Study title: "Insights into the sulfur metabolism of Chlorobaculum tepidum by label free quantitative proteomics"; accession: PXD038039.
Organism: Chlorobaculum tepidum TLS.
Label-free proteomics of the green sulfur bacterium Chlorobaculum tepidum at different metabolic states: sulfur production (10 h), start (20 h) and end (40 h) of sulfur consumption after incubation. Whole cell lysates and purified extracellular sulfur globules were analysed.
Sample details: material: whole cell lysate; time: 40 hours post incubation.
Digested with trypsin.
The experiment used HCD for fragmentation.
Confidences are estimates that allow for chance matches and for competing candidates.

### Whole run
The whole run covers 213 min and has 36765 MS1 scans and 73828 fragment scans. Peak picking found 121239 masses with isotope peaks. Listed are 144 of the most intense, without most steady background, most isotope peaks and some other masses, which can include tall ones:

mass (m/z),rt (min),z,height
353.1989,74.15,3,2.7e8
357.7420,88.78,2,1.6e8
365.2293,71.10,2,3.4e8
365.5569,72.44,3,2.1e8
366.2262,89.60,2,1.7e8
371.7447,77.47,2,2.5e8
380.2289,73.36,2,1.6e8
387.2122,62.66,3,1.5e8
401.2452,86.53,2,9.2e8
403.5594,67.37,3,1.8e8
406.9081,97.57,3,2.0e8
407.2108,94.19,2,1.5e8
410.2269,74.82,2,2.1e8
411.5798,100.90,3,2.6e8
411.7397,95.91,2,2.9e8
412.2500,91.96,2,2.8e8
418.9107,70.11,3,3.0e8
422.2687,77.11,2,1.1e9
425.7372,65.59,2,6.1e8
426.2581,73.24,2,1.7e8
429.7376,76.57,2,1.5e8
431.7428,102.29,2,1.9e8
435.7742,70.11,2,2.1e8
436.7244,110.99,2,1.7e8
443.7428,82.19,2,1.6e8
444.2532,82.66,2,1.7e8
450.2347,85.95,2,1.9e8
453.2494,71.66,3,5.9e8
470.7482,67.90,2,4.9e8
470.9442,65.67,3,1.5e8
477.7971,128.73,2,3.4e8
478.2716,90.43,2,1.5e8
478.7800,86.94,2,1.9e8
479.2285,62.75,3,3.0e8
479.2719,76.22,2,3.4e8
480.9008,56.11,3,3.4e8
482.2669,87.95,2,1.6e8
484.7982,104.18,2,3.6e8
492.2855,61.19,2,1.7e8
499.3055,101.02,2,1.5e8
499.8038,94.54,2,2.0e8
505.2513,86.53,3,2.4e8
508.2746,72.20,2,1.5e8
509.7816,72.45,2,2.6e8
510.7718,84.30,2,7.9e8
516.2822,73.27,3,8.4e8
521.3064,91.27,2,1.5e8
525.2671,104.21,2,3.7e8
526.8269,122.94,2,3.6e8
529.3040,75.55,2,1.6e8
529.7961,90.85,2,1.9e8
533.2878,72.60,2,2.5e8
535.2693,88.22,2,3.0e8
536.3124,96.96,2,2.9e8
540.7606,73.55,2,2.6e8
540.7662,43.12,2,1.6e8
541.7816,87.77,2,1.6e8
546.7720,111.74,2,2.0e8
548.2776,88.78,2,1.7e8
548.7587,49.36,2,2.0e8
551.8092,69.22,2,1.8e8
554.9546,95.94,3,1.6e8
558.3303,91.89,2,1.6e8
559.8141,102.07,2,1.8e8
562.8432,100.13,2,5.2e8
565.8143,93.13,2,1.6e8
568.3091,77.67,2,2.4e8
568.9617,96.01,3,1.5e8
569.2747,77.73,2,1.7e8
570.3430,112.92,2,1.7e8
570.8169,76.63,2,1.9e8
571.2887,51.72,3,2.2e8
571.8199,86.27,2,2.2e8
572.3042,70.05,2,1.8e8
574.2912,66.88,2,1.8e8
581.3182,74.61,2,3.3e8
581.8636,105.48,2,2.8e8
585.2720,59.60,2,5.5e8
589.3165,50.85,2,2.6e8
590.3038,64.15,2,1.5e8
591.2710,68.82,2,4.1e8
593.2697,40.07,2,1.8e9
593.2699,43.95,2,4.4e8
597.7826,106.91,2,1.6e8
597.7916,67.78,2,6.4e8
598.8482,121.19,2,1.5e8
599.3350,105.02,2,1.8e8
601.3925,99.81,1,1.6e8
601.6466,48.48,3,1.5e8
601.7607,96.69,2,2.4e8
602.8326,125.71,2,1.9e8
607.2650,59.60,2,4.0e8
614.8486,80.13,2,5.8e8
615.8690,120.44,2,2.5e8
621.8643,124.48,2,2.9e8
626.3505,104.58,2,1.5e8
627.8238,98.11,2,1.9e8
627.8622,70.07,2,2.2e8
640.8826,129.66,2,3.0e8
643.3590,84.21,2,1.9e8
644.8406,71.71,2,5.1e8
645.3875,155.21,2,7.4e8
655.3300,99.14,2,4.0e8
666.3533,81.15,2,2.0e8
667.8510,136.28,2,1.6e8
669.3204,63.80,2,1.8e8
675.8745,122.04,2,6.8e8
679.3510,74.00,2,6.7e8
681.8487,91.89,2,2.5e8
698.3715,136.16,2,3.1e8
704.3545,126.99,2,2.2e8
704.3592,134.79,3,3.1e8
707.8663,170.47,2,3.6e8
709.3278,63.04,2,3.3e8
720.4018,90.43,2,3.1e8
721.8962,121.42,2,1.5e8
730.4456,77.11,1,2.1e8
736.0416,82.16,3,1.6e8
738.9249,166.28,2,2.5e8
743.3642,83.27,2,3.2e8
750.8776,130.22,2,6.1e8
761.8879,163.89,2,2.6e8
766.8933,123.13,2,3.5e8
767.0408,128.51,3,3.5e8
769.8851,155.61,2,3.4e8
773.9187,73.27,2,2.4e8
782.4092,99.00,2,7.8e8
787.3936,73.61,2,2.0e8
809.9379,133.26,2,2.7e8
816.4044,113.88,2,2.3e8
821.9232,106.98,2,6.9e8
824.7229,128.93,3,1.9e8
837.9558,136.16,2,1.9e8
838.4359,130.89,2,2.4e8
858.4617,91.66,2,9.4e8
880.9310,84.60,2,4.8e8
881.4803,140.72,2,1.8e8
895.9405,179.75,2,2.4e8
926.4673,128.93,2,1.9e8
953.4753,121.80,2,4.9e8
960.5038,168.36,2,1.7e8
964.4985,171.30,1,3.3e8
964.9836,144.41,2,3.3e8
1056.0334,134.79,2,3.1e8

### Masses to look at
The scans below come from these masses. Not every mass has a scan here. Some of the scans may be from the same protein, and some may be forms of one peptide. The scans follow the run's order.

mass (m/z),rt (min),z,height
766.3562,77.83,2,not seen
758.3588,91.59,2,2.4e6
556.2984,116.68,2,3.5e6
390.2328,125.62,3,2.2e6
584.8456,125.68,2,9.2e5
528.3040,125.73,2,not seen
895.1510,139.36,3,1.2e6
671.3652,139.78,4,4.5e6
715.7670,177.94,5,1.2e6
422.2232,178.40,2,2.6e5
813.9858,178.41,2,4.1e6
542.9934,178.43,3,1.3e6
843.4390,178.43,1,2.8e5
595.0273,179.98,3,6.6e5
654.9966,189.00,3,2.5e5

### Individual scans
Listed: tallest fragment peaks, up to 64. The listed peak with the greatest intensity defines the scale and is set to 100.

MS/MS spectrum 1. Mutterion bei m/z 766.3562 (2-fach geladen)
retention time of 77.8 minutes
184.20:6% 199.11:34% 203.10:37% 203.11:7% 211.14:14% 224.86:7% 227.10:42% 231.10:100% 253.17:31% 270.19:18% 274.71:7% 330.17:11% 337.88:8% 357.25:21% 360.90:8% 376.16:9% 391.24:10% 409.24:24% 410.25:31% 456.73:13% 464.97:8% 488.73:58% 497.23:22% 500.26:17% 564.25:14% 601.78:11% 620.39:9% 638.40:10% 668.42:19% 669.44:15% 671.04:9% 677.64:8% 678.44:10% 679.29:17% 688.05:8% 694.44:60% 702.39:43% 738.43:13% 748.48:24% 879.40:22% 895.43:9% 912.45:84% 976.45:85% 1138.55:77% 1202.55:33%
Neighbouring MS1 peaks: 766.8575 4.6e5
Explained peaks: y4 = 564.25, y5 +D = 679.29, y7 +SL = 879.40, y8 +P = 976.45, y8++ = 488.73, y10 +PE = 1202.55, y10++ = 601.78, b2 +TE = 231.10, b3 +V = 330.17, y4-CH4SO = 500.26, y8-CH4SO = 912.45, y8-CH4SO++ = 456.73, y10-CH4SO = 1138.55, a2 = 203.10, internal LDM[Oxidation] = 376.16
Match: TEVPEPSLDM[Oxidation]NQR
Estimated confidence: 0.99

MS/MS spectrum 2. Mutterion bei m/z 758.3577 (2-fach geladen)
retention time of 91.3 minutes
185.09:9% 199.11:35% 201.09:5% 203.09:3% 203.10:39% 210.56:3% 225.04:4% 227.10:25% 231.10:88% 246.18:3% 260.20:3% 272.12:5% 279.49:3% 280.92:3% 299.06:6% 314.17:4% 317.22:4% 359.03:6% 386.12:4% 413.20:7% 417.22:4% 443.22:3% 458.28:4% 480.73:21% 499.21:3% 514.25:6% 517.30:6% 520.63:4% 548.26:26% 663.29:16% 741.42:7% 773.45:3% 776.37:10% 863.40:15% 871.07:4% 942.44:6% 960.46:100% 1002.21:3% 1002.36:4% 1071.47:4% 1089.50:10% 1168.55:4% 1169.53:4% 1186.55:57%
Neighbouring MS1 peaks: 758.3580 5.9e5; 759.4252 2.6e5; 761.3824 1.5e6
Relative to scan 1, this peptide measures about 16.00 Da lighter. Recurring here: that scan's b2. Shifted by that mass, divided by the ion's charge: that scan's y4 to 548.26, y5 to 663.29, y7 to 863.40, y8 to 960.46, y8++ to 480.73.
Explained peaks: y3 +NQR = 417.22, y4 +M = 548.26, y5 +D = 663.29, y6 +L = 776.37, y7 +S = 863.40, y8 +P = 960.46, y8++ = 480.73, y9 +E = 1089.50, y10 +P = 1186.55, b2 +TE = 231.10, y8-H2O = 942.44, y10-H2O = 1168.55, y10-NH3 = 1169.53, a2 = 203.10, internal PS = 185.09, internal PE-CO = 199.11, internal PE = 227.10, internal PSLD = 413.20
Match: TEVPEPSLDMNQR
Estimated confidence: 0.99

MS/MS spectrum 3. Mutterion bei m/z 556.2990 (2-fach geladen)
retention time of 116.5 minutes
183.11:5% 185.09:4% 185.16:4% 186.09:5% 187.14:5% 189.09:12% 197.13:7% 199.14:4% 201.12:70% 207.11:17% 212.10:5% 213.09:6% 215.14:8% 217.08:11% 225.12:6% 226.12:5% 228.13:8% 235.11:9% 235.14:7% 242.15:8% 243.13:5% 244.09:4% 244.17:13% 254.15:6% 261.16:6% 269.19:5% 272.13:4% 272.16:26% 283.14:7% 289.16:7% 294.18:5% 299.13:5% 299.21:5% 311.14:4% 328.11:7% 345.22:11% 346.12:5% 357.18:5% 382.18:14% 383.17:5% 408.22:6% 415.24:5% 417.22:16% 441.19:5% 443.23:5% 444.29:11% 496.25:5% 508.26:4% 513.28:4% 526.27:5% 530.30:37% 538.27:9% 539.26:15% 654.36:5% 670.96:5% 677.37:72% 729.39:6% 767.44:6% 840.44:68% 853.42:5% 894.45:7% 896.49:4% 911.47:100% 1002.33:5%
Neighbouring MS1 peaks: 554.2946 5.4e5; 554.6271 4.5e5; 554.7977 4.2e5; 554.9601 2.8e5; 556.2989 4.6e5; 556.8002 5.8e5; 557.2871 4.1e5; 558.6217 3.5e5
Explained peaks: y2 +NR = 289.16, y3 +Q = 417.22, y4 +L = 530.30, y5 +F = 677.37, y6 +Y = 840.44, y7 +A = 911.47, b2 +SL = 201.12, b3 +A = 272.16, y2-NH3 = 272.13, y4-NH3 = 513.28, y7-NH3 = 894.45, b2-H2O = 183.11, b3-H2O = 254.15, a3 = 244.17, internal AY-CO = 207.11, internal AY = 235.11, internal LQ = 242.15, internal YF-CO = 283.14, internal YF = 311.14, internal AYF = 382.18
Match: SLAYFLQNR
Estimated confidence: 0.99
Likely interfering peptide: SEELFVFNK/2 at m/z 556.78, with b2 = 217.08, y2 = 261.16, b3 = 346.12, y3 = 408.22, y5 = 654.36, y6 = 767.44, y7 = 896.49

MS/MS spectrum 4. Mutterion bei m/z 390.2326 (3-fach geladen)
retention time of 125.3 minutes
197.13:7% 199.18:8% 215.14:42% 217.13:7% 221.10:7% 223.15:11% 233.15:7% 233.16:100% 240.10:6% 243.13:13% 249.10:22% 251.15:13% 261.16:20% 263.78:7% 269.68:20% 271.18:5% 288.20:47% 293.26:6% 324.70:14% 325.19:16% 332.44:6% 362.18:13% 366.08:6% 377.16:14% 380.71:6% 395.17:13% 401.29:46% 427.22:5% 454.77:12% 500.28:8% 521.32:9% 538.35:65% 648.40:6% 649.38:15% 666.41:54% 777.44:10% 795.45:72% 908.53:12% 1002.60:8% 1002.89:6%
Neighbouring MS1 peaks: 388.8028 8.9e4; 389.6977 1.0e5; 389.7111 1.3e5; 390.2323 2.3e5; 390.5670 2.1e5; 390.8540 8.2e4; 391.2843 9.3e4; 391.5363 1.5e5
Explained peaks: y2 +LR = 288.20, y3 +I = 401.29, y4 +H = 538.35, y4++ = 269.68, y5 +Q = 666.41, y6 +E = 795.45, y7 +L = 908.53, y7++ = 454.77, b2 +LF = 261.16, y2-NH3 = 271.18, y4-NH3 = 521.32, y5-NH3 = 649.38, y5-NH3++ = 325.19, y6-H2O = 777.44, a2 = 233.16, internal LE-CO = 215.14, internal HI-CO = 223.15, internal LE = 243.13, internal HI = 251.15, internal EQH-H2O = 377.16, internal EQH = 395.17
Match: LFLEQHILR
Estimated confidence: 0.99

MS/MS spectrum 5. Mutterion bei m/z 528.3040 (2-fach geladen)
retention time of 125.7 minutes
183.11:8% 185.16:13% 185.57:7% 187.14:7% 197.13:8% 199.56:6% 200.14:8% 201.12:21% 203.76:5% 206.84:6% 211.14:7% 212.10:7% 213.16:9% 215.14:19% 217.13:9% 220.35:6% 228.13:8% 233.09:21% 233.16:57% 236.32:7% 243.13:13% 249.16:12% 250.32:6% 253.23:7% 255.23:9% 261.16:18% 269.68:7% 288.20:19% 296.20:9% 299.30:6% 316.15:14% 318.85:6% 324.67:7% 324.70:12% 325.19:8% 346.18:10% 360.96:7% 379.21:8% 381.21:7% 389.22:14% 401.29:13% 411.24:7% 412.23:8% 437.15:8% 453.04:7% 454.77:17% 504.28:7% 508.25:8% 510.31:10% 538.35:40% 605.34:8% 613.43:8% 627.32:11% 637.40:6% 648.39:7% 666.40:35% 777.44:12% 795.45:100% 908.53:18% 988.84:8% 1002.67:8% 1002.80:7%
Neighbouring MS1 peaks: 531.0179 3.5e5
Relative to scan 4, the neutral mass is about 113.08 Da lighter. Shared peaks include that scan's y2, y3, y4, y4++, y5, y6, y7 and y7++.
Explained peaks: y2 +LR = 288.20, y3 +I = 401.29, y4 +H = 538.35, y4++ = 269.68, y5 +Q = 666.40, y6 +E = 795.45, y7 +L = 908.53, y7++ = 454.77, b2 +FL = 261.16, y5-NH3++ = 325.19, y6-H2O = 777.44, y6-H2O++ = 389.22, a2 = 233.16, internal LE-CO = 215.14, internal LE = 243.13, internal QHI = 379.21, internal LEQH = 508.25
Match: FLEQHILR
Estimated confidence: 0.99

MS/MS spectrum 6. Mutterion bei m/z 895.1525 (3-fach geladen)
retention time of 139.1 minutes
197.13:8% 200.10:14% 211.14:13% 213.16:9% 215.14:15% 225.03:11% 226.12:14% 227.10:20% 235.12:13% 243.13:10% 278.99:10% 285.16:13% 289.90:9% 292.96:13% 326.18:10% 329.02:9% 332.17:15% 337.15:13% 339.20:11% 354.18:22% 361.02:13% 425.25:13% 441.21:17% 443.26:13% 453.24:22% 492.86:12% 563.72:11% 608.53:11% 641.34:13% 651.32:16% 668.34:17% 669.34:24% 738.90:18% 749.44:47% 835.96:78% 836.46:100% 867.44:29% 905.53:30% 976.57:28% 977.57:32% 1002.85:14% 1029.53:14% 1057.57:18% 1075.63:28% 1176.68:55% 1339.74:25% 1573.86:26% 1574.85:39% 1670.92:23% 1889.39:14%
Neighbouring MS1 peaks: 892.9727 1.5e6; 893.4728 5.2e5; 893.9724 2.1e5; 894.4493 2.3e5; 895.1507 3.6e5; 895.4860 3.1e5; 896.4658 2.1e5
Explained peaks: y7 = 749.44, y9 +GV = 905.53, y10 +A = 976.57, y11 +V = 1075.63, y12 +T = 1176.68, y13 +Y = 1339.74, y14++ +H = 738.90, y15 +P = 1573.86, y16 +P = 1670.92, y16++ = 835.96, b4 = 285.16, b5-H2O = 354.18, b6-H2O = 453.24, internal PPH = 332.17, internal PHYTVA = 669.34, y16++ isotope = 836.46, y10 isotope = 977.57
Match: VGAGSVVLDDVPPHYTVAGVPAHIVGR via the M+1 peak
Estimated confidence: 0.90

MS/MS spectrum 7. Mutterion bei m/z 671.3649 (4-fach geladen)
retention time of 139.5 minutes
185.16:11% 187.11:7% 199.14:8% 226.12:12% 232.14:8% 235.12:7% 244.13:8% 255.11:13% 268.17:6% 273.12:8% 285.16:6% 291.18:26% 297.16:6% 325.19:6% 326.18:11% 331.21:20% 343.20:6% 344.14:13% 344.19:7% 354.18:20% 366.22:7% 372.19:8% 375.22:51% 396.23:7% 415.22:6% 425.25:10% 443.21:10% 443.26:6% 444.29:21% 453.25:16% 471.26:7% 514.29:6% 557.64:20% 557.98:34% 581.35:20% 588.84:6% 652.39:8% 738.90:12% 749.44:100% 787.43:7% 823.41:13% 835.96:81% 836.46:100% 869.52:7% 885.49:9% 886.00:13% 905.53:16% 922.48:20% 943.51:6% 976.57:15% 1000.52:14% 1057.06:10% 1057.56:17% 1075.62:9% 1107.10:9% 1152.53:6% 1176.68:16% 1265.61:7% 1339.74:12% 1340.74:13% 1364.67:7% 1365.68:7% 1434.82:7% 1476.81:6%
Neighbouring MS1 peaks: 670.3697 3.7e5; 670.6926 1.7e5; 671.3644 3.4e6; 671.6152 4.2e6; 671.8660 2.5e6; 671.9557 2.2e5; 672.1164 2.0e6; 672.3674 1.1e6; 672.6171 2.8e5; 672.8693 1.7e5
Explained peaks: y2 +GR = 232.14, y3 +V = 331.21, y4 +I = 444.29, y5 +H = 581.35, y5++ = 291.18, y6 +A = 652.39, y7 +P = 749.44, y7++ = 375.22, y9 +GV = 905.53, y10 +A = 976.57, y12 +TV = 1176.68, y12++ = 588.84, y13 +Y = 1339.74, y14 +H = 1476.81, y14++ = 738.90, y15++ +P = 787.43, y16++ +P = 835.96, y16+++ = 557.64, y17++ +V = 885.49, y19++ +DD = 1000.52, y20++ +L = 1057.06, b4 = 285.16, b5 +S = 372.19, b6 +V = 471.26, b5-H2O = 354.18, b6-H2O = 453.25, a5 = 344.19, a6 = 443.26, internal SV = 187.11, internal VV = 199.14, internal GSV-H2O = 226.12, internal PH = 235.12, internal GSV = 244.13, internal VPA = 268.17, internal GAGS = 273.12, internal AGVP = 325.19, internal GSVV = 343.20, internal LDD = 344.14, internal VLDD = 443.21, y16+++ isotope = 557.98, y16++ isotope = 836.46, y17++ isotope = 886.00, y20++ isotope = 1057.56, y13 isotope = 1340.74
Match: VGAGSVVLDDVPPHYTVAGVPAHIVGR
Estimated confidence: 0.99

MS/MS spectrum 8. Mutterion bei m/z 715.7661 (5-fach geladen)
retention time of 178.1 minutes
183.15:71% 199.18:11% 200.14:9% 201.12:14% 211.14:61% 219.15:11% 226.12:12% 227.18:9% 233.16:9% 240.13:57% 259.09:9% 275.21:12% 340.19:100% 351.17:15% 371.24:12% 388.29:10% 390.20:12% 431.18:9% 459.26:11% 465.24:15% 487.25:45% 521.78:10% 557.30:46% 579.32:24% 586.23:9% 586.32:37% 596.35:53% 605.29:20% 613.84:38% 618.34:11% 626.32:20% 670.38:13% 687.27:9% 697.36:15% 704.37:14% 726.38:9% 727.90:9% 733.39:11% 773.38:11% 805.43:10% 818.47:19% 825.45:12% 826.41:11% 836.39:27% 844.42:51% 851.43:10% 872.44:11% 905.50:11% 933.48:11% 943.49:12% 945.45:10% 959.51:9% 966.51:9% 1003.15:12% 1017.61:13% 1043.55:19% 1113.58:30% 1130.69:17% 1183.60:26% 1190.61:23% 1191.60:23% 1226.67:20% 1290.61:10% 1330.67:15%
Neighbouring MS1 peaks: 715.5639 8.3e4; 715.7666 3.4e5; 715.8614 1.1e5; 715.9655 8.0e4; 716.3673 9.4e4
Explained peaks: -
Match: no peptide assigned
Some peaks fit a peptide that may have been co-isolated: FLHYRPDIAIINNVEFDHADIFDSLDDIKK/5 at m/z 715.57, with y2 = 275.21, y3 = 388.29, y5 = 618.34, y7 = 818.47, b9 = 1113.58, b10 = 1226.67

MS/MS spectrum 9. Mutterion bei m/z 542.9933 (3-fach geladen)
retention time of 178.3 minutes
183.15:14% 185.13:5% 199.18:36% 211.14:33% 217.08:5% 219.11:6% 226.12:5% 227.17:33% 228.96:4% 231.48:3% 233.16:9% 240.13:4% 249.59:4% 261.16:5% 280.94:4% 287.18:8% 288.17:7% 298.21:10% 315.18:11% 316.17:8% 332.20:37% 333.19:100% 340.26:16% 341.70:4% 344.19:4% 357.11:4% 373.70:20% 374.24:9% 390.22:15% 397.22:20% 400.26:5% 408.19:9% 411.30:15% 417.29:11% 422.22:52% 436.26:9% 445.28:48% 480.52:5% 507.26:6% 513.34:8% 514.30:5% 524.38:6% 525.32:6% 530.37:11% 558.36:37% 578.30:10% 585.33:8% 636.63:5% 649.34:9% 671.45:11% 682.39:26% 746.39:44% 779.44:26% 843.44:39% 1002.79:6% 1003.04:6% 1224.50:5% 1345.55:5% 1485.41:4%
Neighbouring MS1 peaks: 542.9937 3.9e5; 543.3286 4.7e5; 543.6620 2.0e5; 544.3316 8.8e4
Explained peaks: y2 +NK = 261.16, y3 +M[Oxidation] = 408.19, y4 +V = 507.26, y5 +A = 578.30, y6 +A = 649.34, y7 +P = 746.39, y7++ = 373.70, y8 +P = 843.44, y8++ = 422.22, b2 +LI = 227.17, b3 +L = 340.26, b4 +A = 411.30, b5 +F = 558.36, b6 +I = 671.45, y3-CH4SO = 344.19, y5-CH4SO = 514.30, y6-CH4SO = 585.33, y7-CH4SO = 682.39, y7-CH4SO++ = 341.70, y8-CH4SO = 779.44, y8-CH4SO++ = 390.22, a2 = 199.18, a5 = 530.37, internal PAA = 240.13, internal ILA = 298.21, internal LAF = 332.20, internal FIL = 374.24, internal PPAAV = 436.26, internal ILAF = 445.28
Match: LILAFILPPAAVM[Oxidation]NK
Estimated confidence: 0.99

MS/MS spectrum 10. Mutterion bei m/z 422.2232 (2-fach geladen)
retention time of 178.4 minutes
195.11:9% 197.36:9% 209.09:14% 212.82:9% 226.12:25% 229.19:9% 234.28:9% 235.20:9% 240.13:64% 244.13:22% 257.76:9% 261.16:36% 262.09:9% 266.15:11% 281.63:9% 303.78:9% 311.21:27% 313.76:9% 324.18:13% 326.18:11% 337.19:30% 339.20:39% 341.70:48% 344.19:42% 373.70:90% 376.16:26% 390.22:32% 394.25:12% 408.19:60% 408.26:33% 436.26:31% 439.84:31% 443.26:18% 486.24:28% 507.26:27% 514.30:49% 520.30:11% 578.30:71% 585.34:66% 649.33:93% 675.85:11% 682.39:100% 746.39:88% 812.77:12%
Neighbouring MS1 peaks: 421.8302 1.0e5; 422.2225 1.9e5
Relative to scan 9, the neutral mass is about 783.53 Da lighter. The two peak together, so the shorter may have broken off the longer in the ion source. Recurring here: that scan's y2, y3, y4, y5, y6, y7 and y7++.
Explained peaks: y2 +NK = 261.16, y3 +M[Oxidation] = 408.19, y4 +V = 507.26, y5 +A = 578.30, y6 +A = 649.33, y7 +P = 746.39, y7++ = 373.70, b2 +PP = 195.11, b3 +A = 266.15, b4 +A = 337.19, b5 +V = 436.26, y2-NH3 = 244.13, y3-CH4SO = 344.19, y4-CH4SO = 443.26, y5-CH4SO = 514.30, y6-CH4SO = 585.34, y7-CH4SO = 682.39, y7-CH4SO++ = 341.70, a5 = 408.26, precursor-CH4SO++ = 390.22, internal PAA = 240.13, internal M[Oxidation]N = 262.09, internal PAAV = 339.20, internal PAAVM[Oxidation] = 486.24
Match: PPAAVM[Oxidation]NK
Estimated confidence: 0.99

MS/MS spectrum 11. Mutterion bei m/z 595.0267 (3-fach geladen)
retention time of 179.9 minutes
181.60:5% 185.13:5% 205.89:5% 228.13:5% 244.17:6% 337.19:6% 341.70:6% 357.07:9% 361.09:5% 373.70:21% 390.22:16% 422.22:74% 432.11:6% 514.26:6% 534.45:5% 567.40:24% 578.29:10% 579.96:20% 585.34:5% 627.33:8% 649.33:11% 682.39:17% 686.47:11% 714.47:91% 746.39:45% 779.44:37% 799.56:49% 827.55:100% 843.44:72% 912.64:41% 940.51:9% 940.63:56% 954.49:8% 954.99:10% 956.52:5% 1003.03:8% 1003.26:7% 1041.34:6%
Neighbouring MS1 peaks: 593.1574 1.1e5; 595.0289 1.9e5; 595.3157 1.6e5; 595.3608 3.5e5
Relative to scan 9, this peptide measures about 156.10 Da heavier. Recurring here: scan 9's y5, y6, y7, y7++, y8 and y8++. Moved by the same mass: scan 9's b4 to 567.40 (b5 here), b5 to 714.47 (b6 here), b6 to 827.55 (b7 here).
Explained peaks: y5 = 578.29, y6 +A = 649.33, y7 +P = 746.39, y7++ = 373.70, y8 +P = 843.44, y8++ = 422.22, y9 +L = 956.52, b5 = 567.40, b6 +F = 714.47, b7 +I = 827.55, b8 +L = 940.63, y6-CH4SO = 585.34, y7-CH4SO = 682.39, y7-CH4SO++ = 341.70, y8-CH4SO = 779.44, y8-CH4SO++ = 390.22, a6 = 686.47, a7 = 799.56, a8 = 912.64, internal LA = 185.13, internal PPAA = 337.19
Match: RLILAFILPPAAVM[Oxidation]NK
Estimated confidence: 0.90

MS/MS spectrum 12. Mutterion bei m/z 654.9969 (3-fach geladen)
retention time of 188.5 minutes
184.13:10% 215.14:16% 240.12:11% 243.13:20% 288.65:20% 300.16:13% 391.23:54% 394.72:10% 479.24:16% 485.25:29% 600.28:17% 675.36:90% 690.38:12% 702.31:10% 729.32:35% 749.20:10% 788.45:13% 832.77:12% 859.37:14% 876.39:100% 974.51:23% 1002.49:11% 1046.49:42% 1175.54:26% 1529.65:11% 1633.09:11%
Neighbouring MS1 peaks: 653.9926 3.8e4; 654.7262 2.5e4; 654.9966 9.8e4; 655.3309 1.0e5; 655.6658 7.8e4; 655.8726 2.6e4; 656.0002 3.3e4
Explained peaks: y3 +FYR = 485.25, y4 +D = 600.28, y5 +E = 729.32, y6 +F = 876.39, y8 +GI = 1046.49, y9 +E = 1175.54, b4 = 479.24, b4++ = 240.12, b5++ +P = 288.65, b6 +V = 675.36, b7 +L = 788.45, b7++ = 394.72, b9 +EG = 974.51, y6-NH3 = 859.37, internal LE-CO = 215.14, internal LE = 243.13, internal LEG = 300.16, internal PPPV = 391.23
Match: HFPPPVLEGIFEDFYR
Estimated confidence: 0.99

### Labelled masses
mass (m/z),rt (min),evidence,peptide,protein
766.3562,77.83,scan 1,TEVPEPSLDM[Oxidation]NQR,cysE
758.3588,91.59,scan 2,TEVPEPSLDMNQR,cysE
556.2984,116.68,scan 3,SLAYFLQNR,cysE
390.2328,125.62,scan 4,LFLEQHILR,cysE
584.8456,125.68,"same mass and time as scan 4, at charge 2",LFLEQHILR,cysE
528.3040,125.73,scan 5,FLEQHILR,cysE
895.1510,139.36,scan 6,VGAGSVVLDDVPPHYTVAGVPAHIVGR via the M+1 peak,cysE
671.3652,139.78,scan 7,VGAGSVVLDDVPPHYTVAGVPAHIVGR,cysE
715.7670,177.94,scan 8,unassigned,-
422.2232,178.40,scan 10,PPAAVM[Oxidation]NK,Ric1 protein (Q8KG87)
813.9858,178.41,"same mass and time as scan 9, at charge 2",LILAFILPPAAVM[Oxidation]NK,Ric1 protein (Q8KG87)
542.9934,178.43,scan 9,LILAFILPPAAVM[Oxidation]NK,Ric1 protein (Q8KG87)
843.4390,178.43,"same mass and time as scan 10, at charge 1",PPAAVM[Oxidation]NK,Ric1 protein (Q8KG87)
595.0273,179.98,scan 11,RLILAFILPPAAVM[Oxidation]NK,Ric1 protein (Q8KG87)
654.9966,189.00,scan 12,HFPPPVLEGIFEDFYR,cysE

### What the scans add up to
- Scans 1, 2, 3, 4, 5, 6, 7 and 12: 6 peptides of Serine acetyltransferase (cysE, Q8KCI5). These scans cover residues 26-34, 54-69, 124-132 and 217-256 of its 273 residues.
- Scans 9, 10 and 11: 3 peptides of Ric1 protein (CT0081, Q8KG87). These scans cover residues 5-20 of its 58 residues.